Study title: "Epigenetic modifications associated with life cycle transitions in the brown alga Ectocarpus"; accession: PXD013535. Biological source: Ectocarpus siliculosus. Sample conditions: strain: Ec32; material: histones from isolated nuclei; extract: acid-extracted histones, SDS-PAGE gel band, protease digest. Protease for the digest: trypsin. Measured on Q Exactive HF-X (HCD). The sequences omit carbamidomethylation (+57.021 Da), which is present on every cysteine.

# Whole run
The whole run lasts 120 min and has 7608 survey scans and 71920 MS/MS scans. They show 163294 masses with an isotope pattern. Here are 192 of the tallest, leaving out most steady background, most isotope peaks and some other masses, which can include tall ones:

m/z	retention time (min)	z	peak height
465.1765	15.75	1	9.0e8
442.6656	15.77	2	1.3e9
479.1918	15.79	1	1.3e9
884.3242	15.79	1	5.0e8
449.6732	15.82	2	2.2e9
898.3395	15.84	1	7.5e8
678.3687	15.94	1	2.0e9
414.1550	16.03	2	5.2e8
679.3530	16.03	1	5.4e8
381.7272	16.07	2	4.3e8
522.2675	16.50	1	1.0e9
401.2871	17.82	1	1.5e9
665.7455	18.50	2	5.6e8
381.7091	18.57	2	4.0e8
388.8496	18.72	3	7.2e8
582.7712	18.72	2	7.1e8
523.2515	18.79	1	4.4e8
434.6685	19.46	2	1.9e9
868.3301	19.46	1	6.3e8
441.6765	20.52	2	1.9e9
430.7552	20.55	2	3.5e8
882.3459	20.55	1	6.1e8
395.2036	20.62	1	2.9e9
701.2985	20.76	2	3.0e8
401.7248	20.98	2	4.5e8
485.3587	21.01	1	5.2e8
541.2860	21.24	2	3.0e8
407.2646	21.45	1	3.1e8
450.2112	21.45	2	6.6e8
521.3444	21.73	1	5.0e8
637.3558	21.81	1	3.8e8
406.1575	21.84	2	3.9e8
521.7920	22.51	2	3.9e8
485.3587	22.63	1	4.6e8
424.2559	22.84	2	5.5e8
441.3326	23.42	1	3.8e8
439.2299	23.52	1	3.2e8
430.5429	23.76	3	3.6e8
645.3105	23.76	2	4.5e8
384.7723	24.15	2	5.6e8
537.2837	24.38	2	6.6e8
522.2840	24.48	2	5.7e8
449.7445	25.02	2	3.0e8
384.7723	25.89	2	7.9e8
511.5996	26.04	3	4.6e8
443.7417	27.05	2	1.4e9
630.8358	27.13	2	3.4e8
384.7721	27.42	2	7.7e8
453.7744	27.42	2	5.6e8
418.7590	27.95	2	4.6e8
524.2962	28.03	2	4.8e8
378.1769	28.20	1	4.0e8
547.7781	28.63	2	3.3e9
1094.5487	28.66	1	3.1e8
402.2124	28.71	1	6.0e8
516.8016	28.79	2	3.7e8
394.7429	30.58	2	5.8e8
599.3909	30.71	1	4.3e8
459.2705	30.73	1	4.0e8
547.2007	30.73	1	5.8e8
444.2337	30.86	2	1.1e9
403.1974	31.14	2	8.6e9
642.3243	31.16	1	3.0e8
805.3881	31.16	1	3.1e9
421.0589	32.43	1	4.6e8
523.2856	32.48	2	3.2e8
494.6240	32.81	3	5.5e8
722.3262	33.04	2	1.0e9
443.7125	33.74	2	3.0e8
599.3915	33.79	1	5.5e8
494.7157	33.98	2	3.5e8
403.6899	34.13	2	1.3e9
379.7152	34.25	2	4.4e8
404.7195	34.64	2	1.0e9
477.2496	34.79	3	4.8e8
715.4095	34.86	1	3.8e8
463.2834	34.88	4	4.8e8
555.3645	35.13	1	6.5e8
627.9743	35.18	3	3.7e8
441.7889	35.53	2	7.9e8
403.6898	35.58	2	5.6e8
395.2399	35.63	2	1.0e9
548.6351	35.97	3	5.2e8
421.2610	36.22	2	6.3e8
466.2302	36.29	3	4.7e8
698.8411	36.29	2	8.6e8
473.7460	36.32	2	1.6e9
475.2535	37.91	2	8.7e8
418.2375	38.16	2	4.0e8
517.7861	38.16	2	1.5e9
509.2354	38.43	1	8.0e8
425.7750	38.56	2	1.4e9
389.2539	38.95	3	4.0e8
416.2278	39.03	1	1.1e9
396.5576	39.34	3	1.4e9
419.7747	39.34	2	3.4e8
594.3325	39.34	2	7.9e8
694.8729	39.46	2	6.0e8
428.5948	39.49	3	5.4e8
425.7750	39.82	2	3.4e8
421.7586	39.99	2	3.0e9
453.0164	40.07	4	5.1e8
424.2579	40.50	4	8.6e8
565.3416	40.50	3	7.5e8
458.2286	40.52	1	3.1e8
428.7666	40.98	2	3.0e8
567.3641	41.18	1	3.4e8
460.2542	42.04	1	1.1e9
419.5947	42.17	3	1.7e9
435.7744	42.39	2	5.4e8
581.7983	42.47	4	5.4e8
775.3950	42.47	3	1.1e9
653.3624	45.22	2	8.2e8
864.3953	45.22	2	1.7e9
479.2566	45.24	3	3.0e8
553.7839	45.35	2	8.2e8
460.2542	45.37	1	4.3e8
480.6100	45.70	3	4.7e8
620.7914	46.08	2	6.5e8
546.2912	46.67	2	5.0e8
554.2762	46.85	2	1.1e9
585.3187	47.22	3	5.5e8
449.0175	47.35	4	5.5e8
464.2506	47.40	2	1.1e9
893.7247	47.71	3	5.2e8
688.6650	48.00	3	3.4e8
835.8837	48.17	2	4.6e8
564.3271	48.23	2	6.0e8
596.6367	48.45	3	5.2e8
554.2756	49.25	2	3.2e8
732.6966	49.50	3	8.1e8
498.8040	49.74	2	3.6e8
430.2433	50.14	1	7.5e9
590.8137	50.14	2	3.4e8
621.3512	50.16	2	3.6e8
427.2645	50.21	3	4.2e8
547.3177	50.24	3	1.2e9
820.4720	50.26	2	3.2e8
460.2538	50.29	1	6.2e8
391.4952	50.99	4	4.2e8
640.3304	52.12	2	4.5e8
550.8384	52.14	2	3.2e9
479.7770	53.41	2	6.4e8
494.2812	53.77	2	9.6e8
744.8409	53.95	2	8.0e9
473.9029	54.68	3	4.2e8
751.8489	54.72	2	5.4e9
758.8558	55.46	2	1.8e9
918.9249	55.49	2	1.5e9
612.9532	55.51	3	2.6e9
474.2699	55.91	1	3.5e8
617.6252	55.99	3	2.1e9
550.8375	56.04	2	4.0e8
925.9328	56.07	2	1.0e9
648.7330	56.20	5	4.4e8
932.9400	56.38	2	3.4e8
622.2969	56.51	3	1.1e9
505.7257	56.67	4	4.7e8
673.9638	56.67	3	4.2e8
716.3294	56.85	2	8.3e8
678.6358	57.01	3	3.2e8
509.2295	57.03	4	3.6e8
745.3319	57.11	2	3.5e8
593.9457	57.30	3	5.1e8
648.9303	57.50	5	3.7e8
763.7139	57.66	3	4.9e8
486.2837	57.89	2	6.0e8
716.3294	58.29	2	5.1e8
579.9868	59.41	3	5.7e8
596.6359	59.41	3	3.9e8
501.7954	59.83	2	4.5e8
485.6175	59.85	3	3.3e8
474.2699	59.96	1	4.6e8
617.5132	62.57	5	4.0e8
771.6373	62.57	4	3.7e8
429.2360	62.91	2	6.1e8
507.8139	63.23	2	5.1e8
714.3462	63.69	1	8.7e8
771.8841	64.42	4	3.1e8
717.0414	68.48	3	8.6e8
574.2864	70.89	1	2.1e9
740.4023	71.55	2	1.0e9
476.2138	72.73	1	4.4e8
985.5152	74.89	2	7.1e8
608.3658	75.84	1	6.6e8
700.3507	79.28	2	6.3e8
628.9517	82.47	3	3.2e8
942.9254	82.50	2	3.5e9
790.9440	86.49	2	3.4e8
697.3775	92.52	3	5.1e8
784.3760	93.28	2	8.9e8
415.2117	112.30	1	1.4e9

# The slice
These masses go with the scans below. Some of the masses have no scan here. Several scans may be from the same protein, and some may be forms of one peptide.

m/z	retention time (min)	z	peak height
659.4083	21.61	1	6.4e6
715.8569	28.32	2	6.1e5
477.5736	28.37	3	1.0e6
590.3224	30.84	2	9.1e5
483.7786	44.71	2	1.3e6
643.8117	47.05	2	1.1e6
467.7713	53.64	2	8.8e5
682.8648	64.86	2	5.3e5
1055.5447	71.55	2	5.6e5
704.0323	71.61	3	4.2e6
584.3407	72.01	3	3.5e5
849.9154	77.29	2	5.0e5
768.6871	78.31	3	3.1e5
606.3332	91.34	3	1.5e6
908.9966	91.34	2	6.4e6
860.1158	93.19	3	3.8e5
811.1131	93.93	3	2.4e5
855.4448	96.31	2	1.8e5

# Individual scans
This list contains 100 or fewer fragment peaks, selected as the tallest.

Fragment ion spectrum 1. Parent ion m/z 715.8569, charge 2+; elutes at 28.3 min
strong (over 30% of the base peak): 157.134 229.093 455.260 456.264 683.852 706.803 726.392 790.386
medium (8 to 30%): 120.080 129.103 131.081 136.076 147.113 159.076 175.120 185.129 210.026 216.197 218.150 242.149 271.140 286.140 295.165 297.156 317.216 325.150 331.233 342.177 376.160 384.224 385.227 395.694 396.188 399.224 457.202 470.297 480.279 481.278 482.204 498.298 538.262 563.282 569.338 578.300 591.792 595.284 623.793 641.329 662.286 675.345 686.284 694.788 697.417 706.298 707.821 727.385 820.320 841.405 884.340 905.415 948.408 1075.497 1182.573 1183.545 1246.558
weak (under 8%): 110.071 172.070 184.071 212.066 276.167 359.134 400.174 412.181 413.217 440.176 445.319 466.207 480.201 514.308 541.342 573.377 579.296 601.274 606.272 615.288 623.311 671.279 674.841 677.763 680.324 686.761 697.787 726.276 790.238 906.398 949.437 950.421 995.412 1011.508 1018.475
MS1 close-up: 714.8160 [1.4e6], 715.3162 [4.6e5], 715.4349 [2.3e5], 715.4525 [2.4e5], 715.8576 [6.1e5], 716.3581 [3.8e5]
Ion assignments: y1+ +K (147.113); y4+ +QM[Oxidation]R (578.300); y6+ +PD (790.386); y6++ (395.694); y7+ +D (905.415); y9++ +GL (538.262); y10++ +N (595.284); y11++ +G (623.793); y12++ +I (680.324); b2+ +AI (185.129); b3+ +G (242.149); b5+ +NG (413.217); b7+ +LD (641.329); y1-H2O+ (129.103); y4-CH4SO+ (514.308); y6-CH4SO+ (726.392); y10-CH4SO++ (563.282); y11-CH4SO++ (591.792); y11-NH3++ (615.288); b5-NH3+ (396.188); b7-H2O+ (623.311); a2+ (157.134); precursor-CH4SO++ (683.852); int GNG (229.093); int GLD (286.140); int IGNG (342.177)
Sequences that fit:
- AIGNGLDPDQM[Oxidation]RK, 99%
Protein: Uncharacterized protein (Esi_0000_0006, D8LAS7)

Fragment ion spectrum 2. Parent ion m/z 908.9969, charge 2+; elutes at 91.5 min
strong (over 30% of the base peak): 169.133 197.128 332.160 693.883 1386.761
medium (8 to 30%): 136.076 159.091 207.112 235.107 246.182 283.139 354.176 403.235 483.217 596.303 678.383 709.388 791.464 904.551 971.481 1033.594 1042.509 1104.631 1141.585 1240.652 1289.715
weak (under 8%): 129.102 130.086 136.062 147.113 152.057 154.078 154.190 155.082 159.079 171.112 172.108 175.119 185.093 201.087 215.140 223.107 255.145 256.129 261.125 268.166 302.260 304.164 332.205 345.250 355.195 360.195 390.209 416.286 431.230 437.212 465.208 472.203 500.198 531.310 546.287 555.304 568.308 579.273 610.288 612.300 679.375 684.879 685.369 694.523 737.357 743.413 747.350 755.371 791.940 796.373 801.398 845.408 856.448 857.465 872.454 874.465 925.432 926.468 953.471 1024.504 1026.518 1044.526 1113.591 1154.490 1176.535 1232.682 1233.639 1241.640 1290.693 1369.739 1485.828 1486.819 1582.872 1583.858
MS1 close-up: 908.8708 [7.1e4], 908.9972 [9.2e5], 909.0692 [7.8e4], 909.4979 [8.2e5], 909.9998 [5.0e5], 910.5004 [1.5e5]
Ion assignments: y1+ +K (147.113); y2+ +V (246.182); y3+ +V (345.250); y4+ +A (416.286); y5+ +D (531.310); y6+ +F (678.383); y7+ +I (791.464); y8+ +L (904.551); y9+ +E (1033.594); y10+ +A (1104.631); y11+ +Q (1232.682); y12+ +G (1289.715); y13+ +P (1386.761); y13++ (693.883); y14+ +V (1485.828); y14++ (743.413); y15+ +P (1582.872); y15++ (791.940); b2+ +AY (235.107); b3+ +P (332.160); b4+ +V (431.230); b10+ (1026.518); y1-H2O+ (129.102); y1-NH3+ (130.086); y13-NH3+ (1369.739); y13-H2O++ (684.879); y13-NH3++ (685.369); a2+ (207.112); a3+ (304.164); a4+ (403.235); int PG (155.082); int PV-CO (169.133); int AV (171.112); int PV (197.128); int AE (201.087); int YP (261.125); int PGQ (283.139); int PGQA (354.176); int PGQAE (483.217); int PGQAEL (596.303); Y immonium (136.076); y14+ iso1 (1486.819)
Sequences that fit:
- AYPVPGQAELIFDAVVK, 99%
Protein: Uncharacterized protein (Esi_0000_0006, D8LAS7)

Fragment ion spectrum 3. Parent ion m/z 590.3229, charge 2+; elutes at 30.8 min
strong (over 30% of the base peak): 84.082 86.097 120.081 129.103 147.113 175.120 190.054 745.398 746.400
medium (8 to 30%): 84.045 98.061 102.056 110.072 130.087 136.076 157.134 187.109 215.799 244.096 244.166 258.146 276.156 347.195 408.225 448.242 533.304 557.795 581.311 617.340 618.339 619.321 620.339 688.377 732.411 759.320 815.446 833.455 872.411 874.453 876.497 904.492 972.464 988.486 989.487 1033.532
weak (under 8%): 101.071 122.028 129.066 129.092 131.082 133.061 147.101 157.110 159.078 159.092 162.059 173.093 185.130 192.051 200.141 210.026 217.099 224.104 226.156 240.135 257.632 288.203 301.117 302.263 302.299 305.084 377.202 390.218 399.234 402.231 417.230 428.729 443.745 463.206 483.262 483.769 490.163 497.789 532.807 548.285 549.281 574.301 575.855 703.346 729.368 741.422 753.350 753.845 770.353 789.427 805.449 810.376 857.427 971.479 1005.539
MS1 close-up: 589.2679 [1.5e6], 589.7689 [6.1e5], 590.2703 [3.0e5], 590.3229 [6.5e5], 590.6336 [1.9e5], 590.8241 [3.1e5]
Ion assignments: y1+ +K (147.113); y2+ +E (276.156); y3+ +A (347.195); y4+ +T (448.242); b3+ +RIE (399.234); b5+ +GY (619.321); b6+ +I (732.411); b7+ +T (833.455); b7++ (417.230); b8+ +A (904.492); b9+ +E (1033.532); y1-H2O+ (129.103); y1-NH3+ (130.087); y2-H2O+ (258.146); b7-H2O+ (815.446); b7-H2O++ (408.225); b8-H2O++ (443.745); a8+ (876.497); a9+ (1005.539); E-H2O immonium (84.045); K-NH3 immonium (84.082); L/I immonium (86.097); E immonium (102.056); Y immonium (136.076)
Sequences that fit:
- RIEGYITAEK, 99%
Protein: ATP phosphoribosyltransferase (ATP-PRT, D8LII4)

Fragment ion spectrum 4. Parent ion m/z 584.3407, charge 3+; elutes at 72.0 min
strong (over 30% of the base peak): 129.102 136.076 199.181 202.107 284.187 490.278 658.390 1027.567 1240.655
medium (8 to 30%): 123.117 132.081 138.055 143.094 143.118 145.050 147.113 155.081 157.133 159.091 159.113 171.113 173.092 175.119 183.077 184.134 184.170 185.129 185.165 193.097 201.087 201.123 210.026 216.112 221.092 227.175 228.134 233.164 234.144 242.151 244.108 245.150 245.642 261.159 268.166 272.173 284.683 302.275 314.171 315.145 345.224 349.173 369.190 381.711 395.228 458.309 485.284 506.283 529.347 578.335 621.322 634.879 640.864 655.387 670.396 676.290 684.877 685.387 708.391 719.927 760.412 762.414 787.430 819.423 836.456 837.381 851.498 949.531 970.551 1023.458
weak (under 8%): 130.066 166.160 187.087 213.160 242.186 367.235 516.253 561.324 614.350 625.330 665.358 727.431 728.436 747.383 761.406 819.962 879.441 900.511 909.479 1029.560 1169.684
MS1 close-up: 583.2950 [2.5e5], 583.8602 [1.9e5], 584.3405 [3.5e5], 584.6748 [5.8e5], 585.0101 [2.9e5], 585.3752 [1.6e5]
Ion assignments: y1+ +R (175.119); y3+ +VA (345.224); y4+ +L (458.309); y5+ +A (529.347); y6+ +E (658.390); y7+ +E (787.430); y8+ +L (900.511); y11+ +PDQ (1240.655); y12++ +K (684.877); b2+ +LL (227.175); b8+ (851.498); y9-NH3++ (506.283); a2+ (199.181); precursor-H2O+++ (578.335); int EAL (314.171)
Sequences that fit:
- LLGVKPDQLEEALVAR, 99%
Protein: Myosin motor domain-containing protein (Esi_0421_0020, D8LN04)

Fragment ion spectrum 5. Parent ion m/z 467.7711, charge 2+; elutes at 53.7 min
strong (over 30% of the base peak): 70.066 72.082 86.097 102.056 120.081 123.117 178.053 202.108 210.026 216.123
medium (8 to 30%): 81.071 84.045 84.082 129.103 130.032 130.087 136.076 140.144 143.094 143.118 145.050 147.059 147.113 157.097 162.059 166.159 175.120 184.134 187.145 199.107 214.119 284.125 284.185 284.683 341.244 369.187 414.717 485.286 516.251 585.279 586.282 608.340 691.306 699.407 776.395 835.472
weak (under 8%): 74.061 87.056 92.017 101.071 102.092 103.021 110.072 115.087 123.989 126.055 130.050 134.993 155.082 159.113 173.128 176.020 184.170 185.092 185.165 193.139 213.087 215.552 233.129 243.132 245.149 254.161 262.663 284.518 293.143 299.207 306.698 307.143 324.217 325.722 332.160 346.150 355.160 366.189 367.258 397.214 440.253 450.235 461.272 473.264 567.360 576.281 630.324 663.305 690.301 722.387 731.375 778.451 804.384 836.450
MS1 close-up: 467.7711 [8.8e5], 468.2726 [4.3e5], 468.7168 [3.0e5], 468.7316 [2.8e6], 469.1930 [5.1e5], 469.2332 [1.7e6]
Ion assignments: y1+ +K (147.113); y4+ +SNL (461.272); y5+ +F (608.340); y7+ +GL (778.451); y8+ +G (835.472); b2+ +VG (157.097); b3+ +G (214.119); y1-NH3+ (130.087); a2+ (129.103); V immonium (72.082); K-NH3 immonium (84.082); L/I immonium (86.097); N immonium (87.056); F immonium (120.081)
Sequences that fit:
- VGGLFSNLK, 99%
Protein: GDP-L-fucose synthase (Esi_0003_0195, D7FW27)

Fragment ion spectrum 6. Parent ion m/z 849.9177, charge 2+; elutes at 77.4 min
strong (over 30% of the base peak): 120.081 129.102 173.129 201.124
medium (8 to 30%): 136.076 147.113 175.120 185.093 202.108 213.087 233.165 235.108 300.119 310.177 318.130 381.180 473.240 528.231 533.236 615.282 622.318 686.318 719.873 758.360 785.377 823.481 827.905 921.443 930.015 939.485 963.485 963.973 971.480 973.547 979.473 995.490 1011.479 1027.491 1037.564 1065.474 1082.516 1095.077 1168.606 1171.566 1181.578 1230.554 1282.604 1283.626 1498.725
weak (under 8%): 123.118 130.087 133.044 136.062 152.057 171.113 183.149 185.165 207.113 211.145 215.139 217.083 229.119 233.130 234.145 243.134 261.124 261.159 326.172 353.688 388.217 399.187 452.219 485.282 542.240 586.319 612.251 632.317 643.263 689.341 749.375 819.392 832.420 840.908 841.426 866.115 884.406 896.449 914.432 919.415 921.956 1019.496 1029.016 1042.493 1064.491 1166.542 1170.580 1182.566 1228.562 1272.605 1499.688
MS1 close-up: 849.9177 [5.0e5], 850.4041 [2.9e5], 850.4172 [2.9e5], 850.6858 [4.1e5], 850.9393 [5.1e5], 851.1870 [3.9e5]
Ion assignments: y1+ +K (147.113); y2+ +Y (310.177); y3+ +Y (473.240); y4+ +I (586.319); y5+ +Y (749.375); y6+ +F (896.449); y7+ +D (1011.479); y8+ +A (1082.516); y9+ +V (1181.578); y12+ +SET (1498.725); b2+ +TV (201.124); y1-H2O+ (129.102); y1-NH3+ (130.087); y8-H2O+ (1064.491); y8-NH3+ (1065.474); b4-H2O+ (399.187); b8-H2O+ (785.377); a2+ (173.129); precursor-H2O++ (840.908); int SET-H2O (300.119); int SET (318.130); F immonium (120.081); Y immonium (136.076)
Sequences that fit:
- TVSETVADFYIYYK, 99%
Protein: Uncharacterized protein (Esi_0000_0006, D8LAS7)

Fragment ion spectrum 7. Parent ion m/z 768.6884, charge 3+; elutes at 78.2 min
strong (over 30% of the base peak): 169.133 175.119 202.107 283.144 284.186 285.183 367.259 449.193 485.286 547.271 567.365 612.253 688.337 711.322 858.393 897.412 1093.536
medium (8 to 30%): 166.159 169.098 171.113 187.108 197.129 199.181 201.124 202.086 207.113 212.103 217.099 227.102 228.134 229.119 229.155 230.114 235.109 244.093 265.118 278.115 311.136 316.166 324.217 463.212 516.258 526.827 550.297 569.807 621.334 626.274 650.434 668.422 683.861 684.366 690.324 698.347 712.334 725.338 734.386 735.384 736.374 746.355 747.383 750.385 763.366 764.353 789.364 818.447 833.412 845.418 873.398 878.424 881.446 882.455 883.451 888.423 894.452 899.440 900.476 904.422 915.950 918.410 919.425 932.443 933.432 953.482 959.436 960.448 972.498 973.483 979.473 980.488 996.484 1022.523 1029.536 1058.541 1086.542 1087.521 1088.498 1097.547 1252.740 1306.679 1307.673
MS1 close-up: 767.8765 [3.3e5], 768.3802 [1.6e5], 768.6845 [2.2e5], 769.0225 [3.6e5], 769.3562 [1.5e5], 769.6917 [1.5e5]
Ion assignments: y5+ (550.297); y6+ +A (621.334); y7+ +E (750.385); y8+ +M[Oxidation] (897.412); y9+ +V (996.484); y10+ +P (1093.536); y10++ (547.271); b2+ +FS (235.109); b4+ +VE (463.212); b7+ +DSV (764.353); y2-NH3+ (201.124); y8-CH4SO+ (833.412); y9-NH3+ (979.473); y10-CH4SO+ (1029.536); b2-H2O+ (217.099); b3-H2O+ (316.166); b8-H2O+ (845.418); a2+ (207.113)
Sequences that fit:
- FSVEDSVVM[Oxidation]SNPVM[Oxidation]EAFANAK, 90%
Protein: Myosin motor domain-containing protein (Esi_0421_0020, D8LN04)

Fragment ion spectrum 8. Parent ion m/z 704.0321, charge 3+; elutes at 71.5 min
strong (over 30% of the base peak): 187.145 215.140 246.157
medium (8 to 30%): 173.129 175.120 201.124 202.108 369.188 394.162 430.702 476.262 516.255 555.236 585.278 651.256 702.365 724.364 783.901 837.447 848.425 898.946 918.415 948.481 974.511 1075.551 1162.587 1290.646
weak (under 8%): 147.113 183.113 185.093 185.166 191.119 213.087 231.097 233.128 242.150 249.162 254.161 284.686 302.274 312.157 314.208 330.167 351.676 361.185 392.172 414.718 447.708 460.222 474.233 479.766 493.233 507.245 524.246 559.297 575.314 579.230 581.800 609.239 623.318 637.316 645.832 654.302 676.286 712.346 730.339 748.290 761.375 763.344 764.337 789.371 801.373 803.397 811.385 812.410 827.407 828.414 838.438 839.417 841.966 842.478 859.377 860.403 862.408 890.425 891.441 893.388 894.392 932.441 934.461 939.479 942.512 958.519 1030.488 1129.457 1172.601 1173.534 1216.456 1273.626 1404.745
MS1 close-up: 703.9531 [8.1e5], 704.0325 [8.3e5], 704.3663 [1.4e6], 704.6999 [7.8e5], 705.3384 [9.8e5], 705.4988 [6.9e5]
Ion assignments: y1+ +R (175.120); y2+ +A (246.157); y3+ +D (361.185); y4+ +Y (524.246); y5+ +V (623.318); y5++ (312.157); y6+ +T (724.364); y7+ +L (837.447); y8+ +H (974.511); y9+ +T (1075.551); y10+ +S (1162.587); y10++ (581.800); y11+ +Q (1290.646); y11++ (645.832); y12++ +L (702.365); y13++ +Y (783.901); y14++ +E (848.425); y15++ +T (898.946); y16++ +V (948.481); b2+ +TI (215.140); b3+ +V (314.208); y14-H2O++ (839.417); y15-NH3++ (890.425); y16-H2O++ (939.479); a2+ (187.145); int VT-CO (173.129); int VT-H2O (183.113); int VT (201.124); int TE-H2O (213.087); int TE (231.097); int LQ (242.150); int VTE (330.167); int TEY (394.162); int VTEY (493.233); int TEYL (507.245)
Sequences that fit:
- TIVTEYLQSTHLTVYDAR, 99%
Protein: Uncharacterized protein (Esi_0000_0006, D8LAS7)

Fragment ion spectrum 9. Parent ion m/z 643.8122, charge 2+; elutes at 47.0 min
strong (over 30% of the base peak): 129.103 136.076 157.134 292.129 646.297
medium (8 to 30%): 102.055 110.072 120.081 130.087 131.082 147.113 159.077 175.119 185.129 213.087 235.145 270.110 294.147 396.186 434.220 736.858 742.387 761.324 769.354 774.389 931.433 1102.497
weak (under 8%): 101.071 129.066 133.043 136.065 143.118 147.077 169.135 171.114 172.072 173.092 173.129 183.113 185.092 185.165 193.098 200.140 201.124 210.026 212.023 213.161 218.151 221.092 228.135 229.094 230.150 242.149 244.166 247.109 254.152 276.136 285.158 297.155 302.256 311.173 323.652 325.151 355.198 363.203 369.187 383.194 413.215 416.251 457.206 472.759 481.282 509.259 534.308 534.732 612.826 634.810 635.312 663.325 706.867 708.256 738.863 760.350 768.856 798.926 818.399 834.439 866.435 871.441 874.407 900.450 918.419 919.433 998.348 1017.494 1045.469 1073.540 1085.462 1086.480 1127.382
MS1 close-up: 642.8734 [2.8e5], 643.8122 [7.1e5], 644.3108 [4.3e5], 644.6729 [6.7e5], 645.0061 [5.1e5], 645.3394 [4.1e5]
Compared with scan 1, the neutral mass is about 144.09 Da lighter. Shared peaks include scan 1's b2+, b3+ and b5+. Shifted by that mass: that scan's y4+ to 434.220 (y3+ here), y6+ to 646.297 (y5+ here), y7+ to 761.324 (y6+ here).
Ion assignments: y1+ +R (175.119); y3+ +QM (434.220); y5+ +PD (646.297); y6+ +D (761.324); y7+ +L (874.407); y8+ +G (931.433); y9+ +N (1045.469); y10+ +G (1102.497); b2+ +AI (185.129); b3+ +G (242.149); b5+ +NG (413.215); y10-NH3+ (1085.462); b5-NH3+ (396.186); a2+ (157.134); precursor-H2O++ (634.810); int GNG (229.094); int IGN (285.158); int GLDP (383.194); Q immonium (101.071); precursor-H2O++ iso1 (635.312)
Sequences that fit:
- AIGNGLDPDQMR, 99%
Protein: Uncharacterized protein (Esi_0000_0006, D8LAS7)

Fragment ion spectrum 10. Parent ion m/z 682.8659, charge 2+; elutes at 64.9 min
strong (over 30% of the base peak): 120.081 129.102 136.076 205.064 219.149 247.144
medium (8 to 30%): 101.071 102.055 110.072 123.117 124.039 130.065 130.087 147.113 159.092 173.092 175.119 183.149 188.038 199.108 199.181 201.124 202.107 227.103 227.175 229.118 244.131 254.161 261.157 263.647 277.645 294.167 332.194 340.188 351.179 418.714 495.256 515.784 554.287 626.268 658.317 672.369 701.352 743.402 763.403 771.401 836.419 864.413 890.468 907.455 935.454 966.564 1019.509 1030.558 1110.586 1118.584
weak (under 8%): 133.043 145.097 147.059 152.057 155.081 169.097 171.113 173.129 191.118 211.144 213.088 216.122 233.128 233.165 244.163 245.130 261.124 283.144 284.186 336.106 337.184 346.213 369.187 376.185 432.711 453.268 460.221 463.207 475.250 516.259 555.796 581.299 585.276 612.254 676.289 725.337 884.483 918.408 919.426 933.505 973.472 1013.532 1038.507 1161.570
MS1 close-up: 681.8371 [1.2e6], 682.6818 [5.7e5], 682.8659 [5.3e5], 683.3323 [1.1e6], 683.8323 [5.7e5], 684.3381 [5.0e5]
Ion assignments: y1+ +K (147.113); y8+ (672.369); y9+ +A (743.402); y10+ +F (890.468); y11+ +E (1019.509); y12+ +V (1118.584); b2+ +FV (247.144); b3+ +V (346.213); b4+ +E (475.250); y1-H2O+ (129.102); y1-NH3+ (130.087); a2+ (219.149); int VEF (376.185); E immonium (102.055); F immonium (120.081)
Sequences that fit:
- FVVEFAPAAAASGK, 90%
Protein: Uncharacterized protein (Esi_0205_0059, D7FQP4)
Probably co-isolated: RHPYFYAPELLYYANK/3 at m/z 682.35, with y2+ (261.157); b2+ (294.167); y3+ (332.194); y4+ (495.256); b4+ (554.287); y5+ (658.317); b5+ (701.352); y6+ (771.401); b6+ (864.413); y7+ (884.483); b7+ (935.454); y8+ (1013.532); y9+ (1110.586)

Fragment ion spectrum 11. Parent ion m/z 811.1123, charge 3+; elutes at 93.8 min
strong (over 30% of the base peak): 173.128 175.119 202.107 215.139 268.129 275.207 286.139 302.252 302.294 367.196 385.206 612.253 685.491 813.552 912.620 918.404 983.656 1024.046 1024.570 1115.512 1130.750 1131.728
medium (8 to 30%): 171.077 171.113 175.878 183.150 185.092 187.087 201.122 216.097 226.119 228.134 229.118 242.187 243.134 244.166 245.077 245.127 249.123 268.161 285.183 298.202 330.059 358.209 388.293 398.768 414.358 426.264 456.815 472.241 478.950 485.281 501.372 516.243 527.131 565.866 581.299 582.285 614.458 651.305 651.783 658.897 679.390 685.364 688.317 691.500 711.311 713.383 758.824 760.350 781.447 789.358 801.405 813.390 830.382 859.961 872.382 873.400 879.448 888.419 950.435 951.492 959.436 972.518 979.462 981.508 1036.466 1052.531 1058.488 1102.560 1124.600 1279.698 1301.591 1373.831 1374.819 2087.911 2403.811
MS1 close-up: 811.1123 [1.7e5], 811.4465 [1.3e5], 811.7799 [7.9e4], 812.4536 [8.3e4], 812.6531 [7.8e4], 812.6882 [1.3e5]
Ion assignments: y2+ +KK (275.207); y3+ +L (388.293); y4+ +I (501.372); y5+ +L (614.458); y6+ +A (685.491); y7+ +Q (813.552); y8+ +V (912.620); y8++ (456.815); y9+ +A (983.656); y10+ +F (1130.750); y10++ (565.866); y11++ +W (658.897); y12+ +G (1373.831); y15++ +DTE (859.961); y18++ +SQL (1024.046); b2+ +SP (185.092); b3+ +T (286.139); b4+ +V (385.206); b5+ +S (472.241); b7+ +QL (713.383); b10+ +DTE (1058.488); b11+ +G (1115.512); b12+ +W (1301.591); y7-NH3++ (398.768); b3-H2O+ (268.129); b4-H2O+ (367.196); b6-H2O+ (582.285)
Sequences that fit:
- SPTVSQLDTEGWFAVQALILKK, 99%
Protein: ATP phosphoribosyltransferase (ATP-PRT, D8LII4)

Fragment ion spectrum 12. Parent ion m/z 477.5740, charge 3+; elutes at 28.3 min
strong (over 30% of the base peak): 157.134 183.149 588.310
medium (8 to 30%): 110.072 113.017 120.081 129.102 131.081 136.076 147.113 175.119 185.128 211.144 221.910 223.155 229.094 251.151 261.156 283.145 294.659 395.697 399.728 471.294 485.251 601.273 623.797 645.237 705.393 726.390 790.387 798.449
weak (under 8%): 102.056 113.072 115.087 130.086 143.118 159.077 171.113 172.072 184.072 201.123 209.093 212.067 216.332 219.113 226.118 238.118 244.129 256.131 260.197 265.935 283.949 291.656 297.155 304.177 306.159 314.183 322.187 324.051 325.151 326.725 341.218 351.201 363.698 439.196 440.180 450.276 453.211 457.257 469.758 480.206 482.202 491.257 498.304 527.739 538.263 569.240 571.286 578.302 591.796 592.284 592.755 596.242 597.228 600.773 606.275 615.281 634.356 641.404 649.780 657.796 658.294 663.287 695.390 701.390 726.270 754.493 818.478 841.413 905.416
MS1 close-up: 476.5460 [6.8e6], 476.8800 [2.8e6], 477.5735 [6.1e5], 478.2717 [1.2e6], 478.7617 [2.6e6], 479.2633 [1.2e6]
Same neutral mass as scan 1, in a different charge state and at about the same time. Recurring here: scan 1's b2+, y1+, y4+, y6+, y6++, y7+, y9++ and y11++.
Ion assignments: y1+ +K (147.113); y4+ +QM[Oxidation]R (578.302); y6+ +PD (790.387); y6++ (395.697); y7+ +D (905.416); y7++ (453.211); y9++ +GL (538.263); y11++ +GN (623.797); b2+ +AI (185.128); y1-H2O+ (129.102); y1-NH3+ (130.086); y6-CH4SO+ (726.390); y6-CH4SO++ (363.698); y7-CH4SO+ (841.413); y11-CH4SO++ (591.796); y11-NH3++ (615.281); a2+ (157.134)
Sequences that fit:
- AIGNGLDPDQM[Oxidation]RK, 98%
Protein: Uncharacterized protein (Esi_0000_0006, D8LAS7)
Probably co-isolated: HLAYPINK/2 at m/z 478.27, with b2+ (251.151); y2+ (261.156); b3+ (322.187); y4+ (471.294); b4+ (485.251); y5+ (634.356); b6+ (695.390); y6+ (705.393); y7+ (818.478)

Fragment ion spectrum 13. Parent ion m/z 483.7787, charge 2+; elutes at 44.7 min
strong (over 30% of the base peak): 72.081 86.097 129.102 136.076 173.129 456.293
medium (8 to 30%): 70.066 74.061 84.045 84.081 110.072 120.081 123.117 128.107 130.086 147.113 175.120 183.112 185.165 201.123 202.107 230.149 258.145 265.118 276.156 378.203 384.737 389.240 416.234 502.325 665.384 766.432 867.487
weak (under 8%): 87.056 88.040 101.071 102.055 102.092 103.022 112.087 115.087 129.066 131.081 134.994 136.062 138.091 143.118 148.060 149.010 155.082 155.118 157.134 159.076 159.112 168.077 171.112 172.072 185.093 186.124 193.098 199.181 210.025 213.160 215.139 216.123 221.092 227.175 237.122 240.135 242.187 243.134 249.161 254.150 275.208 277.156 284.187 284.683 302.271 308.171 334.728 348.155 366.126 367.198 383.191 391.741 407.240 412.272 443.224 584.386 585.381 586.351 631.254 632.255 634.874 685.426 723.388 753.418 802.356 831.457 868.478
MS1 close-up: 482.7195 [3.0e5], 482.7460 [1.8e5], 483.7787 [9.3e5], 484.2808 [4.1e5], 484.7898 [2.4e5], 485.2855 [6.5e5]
Ion assignments: y1+ +K (147.113); y2+ +E (276.156); y3+ +L (389.240); y4+ +L (502.325); y5+ +Y (665.384); y6+ +T (766.432); y7+ +T (867.487); b2+ +VT (201.123); y1-H2O+ (129.102); y1-NH3+ (130.086); y2-H2O+ (258.145); b2-H2O+ (183.112); a2+ (173.129); int LL-CO (199.181); int LE-CO (215.139); int LL (227.175); int TY-CO (237.122); int LE (243.134); int YL-CO (249.161); int TY (265.118); int YL (277.156); int TYL (378.203); V immonium (72.081); T immonium (74.061); E-H2O immonium (84.045); K-NH3 immonium (84.081); L/I immonium (86.097); E immonium (102.055); Y immonium (136.076)
Sequences that fit:
- VTTYLLEK, 99%
Protein: Myosin motor domain-containing protein (Esi_0421_0020, D8LN04)

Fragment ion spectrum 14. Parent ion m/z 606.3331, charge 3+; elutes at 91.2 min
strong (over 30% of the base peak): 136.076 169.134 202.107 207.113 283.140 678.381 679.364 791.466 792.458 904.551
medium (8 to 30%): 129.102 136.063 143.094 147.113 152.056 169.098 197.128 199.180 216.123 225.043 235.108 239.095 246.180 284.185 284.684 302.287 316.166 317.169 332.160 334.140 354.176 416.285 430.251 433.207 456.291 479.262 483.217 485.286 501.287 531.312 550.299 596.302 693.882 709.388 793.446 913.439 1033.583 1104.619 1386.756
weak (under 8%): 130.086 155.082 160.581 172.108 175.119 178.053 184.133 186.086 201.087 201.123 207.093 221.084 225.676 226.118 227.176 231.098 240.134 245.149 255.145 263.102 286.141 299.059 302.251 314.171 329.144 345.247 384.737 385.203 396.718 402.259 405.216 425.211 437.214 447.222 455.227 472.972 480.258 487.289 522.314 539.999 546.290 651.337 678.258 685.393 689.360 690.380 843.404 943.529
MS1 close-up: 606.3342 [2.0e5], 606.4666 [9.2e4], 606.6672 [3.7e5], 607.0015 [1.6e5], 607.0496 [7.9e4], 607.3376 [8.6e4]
Same neutral mass as scan 2, at another charge and at about the same time. Shared peaks include that scan's y5+, y6+, y7+, y8+, y9+, y10+, y13+ and y13++.
Ion assignments: y1+ +K (147.113); y2+ +V (246.180); y3+ +V (345.247); y4+ +A (416.285); y5+ +D (531.312); y6+ +F (678.381); y7+ +I (791.466); y8+ +L (904.551); y9+ +E (1033.583); y10+ +A (1104.619); y13+ +PGQ (1386.756); y13++ (693.882); b2+ +AY (235.108); b3+ +P (332.160); b9+ (913.439); y1-H2O+ (129.102); y1-NH3+ (130.086); a2+ (207.113); int PG (155.082); int PV-CO (169.134); int GQ (186.086); int PV (197.128); int LI-CO (199.180); int AE (201.087); int LI (227.176); int FD (263.102); int PGQ (283.140); int DAV (286.141); int AEL (314.171); int QAE (329.144); int FDA (334.140); int PGQA (354.176); int FDAV (433.207); int IFDA (447.222); int PVPGQ (479.262); int PGQAE (483.217); int PVPGQA (550.299); int PGQAEL (596.302); Y immonium (136.076)
Sequences that fit:
- AYPVPGQAELIFDAVVK, 99%
Protein: Uncharacterized protein (Esi_0000_0006, D8LAS7)

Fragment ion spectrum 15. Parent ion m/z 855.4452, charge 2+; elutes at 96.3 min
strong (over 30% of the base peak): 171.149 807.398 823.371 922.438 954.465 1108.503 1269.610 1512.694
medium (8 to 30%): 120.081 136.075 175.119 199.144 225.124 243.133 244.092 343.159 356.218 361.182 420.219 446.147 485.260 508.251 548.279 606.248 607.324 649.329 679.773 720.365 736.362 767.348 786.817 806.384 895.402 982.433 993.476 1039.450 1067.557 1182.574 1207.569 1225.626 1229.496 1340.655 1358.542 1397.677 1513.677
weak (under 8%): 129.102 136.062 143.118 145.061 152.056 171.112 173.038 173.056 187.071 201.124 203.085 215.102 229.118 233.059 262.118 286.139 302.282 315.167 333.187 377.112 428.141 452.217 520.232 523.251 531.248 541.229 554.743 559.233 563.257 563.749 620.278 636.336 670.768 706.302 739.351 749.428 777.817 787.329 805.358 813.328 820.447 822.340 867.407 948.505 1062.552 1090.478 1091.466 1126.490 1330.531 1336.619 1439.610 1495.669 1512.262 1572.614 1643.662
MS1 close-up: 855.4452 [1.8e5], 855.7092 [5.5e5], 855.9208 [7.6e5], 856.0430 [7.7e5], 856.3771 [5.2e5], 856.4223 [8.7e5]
Ion assignments: y4+ (452.217); y5+ +A (523.251); y6+ +L (636.336); y7+ +I (749.428); y8+ +A (820.447); y10+ +GA (948.505); y11+ +N (1062.552); y12+ +Y (1225.626); b2+ +[Acetyl]-SI (243.133); b3+ +L (356.218); b4+ +E (485.260); y1-H2O+ (129.102); b2-H2O+ (225.124); Y immonium (136.075)
Sequences that fit:
- [Acetyl]-SILEYNGAAILAM[Oxidation]TGK, 90%
Protein: Proteasome subunit beta (Esi_0339_0017, D7FY33)

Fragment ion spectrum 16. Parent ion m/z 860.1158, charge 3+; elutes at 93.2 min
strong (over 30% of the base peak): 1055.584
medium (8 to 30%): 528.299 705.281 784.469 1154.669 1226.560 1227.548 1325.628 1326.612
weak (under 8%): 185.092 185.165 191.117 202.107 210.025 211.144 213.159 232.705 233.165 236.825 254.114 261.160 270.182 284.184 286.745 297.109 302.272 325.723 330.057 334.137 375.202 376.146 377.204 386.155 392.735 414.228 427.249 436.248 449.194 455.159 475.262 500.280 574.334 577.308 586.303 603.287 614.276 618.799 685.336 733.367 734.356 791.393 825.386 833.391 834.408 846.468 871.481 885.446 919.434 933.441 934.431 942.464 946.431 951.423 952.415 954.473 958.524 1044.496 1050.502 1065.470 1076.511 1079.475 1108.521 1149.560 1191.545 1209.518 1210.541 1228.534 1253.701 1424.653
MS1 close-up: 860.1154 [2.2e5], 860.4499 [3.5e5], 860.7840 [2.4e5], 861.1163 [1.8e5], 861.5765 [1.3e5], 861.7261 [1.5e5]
Ion assignments: y5+ (475.262); y6+ +V (574.334); y8+ +PL (784.469); y8++ (392.735); y9++ +S (436.248); y10+ +S (958.524); y11+ +P (1055.584); y11++ (528.299); y12+ +V (1154.669); y13+ +V (1253.701); b2+ +FI (261.160); b3+ +N (375.202); b6+ +PGG (586.303); b7+ +F (733.367); b11+ (1079.475); b12+ +F (1226.560); b13+ +V (1325.628); y9-H2O++ (427.249); b10-H2O+ (946.431); b12-NH3+ (1209.518); a2+ (233.165); int PS (185.092); int LV-CO (185.165); int PL (211.144); int LV (213.159)
Sequences that fit:
- FINPGGFGSSDFVVVPSSPLVAASAR, 99%
Protein: Myosin motor domain-containing protein (Esi_0421_0020, D8LN04)

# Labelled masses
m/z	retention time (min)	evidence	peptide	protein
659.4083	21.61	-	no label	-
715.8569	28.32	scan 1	AIGNGLDPDQM[Oxidation]RK	Uncharacterized protein (D8LAS7)
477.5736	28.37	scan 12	AIGNGLDPDQM[Oxidation]RK	Uncharacterized protein (D8LAS7)
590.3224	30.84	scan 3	RIEGYITAEK	ATP-PRT
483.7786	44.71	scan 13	VTTYLLEK	Myosin motor domain-containing protein (D8LN04)
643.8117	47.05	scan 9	AIGNGLDPDQMR	Uncharacterized protein (D8LAS7)
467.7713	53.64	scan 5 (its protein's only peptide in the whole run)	VGGLFSNLK	GDP-L-fucose synthase (D7FW27) (rests on one peptide)
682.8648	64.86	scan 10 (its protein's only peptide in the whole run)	FVVEFAPAAAASGK	Uncharacterized protein (D7FQP4) (rests on one peptide)
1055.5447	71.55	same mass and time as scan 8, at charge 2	TIVTEYLQSTHLTVYDAR	Uncharacterized protein (D8LAS7)
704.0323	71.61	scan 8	TIVTEYLQSTHLTVYDAR	Uncharacterized protein (D8LAS7)
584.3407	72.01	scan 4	LLGVKPDQLEEALVAR	Myosin motor domain-containing protein (D8LN04)
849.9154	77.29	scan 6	TVSETVADFYIYYK	Uncharacterized protein (D8LAS7)
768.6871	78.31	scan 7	FSVEDSVVM[Oxidation]SNPVM[Oxidation]EAFANAK	Myosin motor domain-containing protein (D8LN04)
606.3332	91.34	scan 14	AYPVPGQAELIFDAVVK	Uncharacterized protein (D8LAS7)
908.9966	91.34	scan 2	AYPVPGQAELIFDAVVK	Uncharacterized protein (D8LAS7)
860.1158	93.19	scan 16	FINPGGFGSSDFVVVPSSPLVAASAR	Myosin motor domain-containing protein (D8LN04)
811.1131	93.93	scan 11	SPTVSQLDTEGWFAVQALILKK	ATP-PRT
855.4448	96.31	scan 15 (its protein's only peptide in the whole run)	[Acetyl]-SILEYNGAAILAM[Oxidation]TGK	Proteasome subunit beta (D7FY33) (rests on one peptide)

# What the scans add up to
- Scans 1, 2, 6, 8, 9, 12 and 14: 5 peptides of Uncharacterized protein (Esi_0000_0006, D8LAS7). These scans cover residues 107-120, 129-146 and 167-196 of its 226 residues.
- Scans 3 and 11: 2 peptides of ATP phosphoribosyltransferase (ATP-PRT, D8LII4). These scans cover residues 218-227 and 252-273 of its 304 residues.
- Scans 4, 7, 13 and 16: 4 peptides of Myosin motor domain-containing protein (Esi_0421_0020, D8LN04). These scans cover residues 205-225, 254-261 and 384-425 of its 637 residues.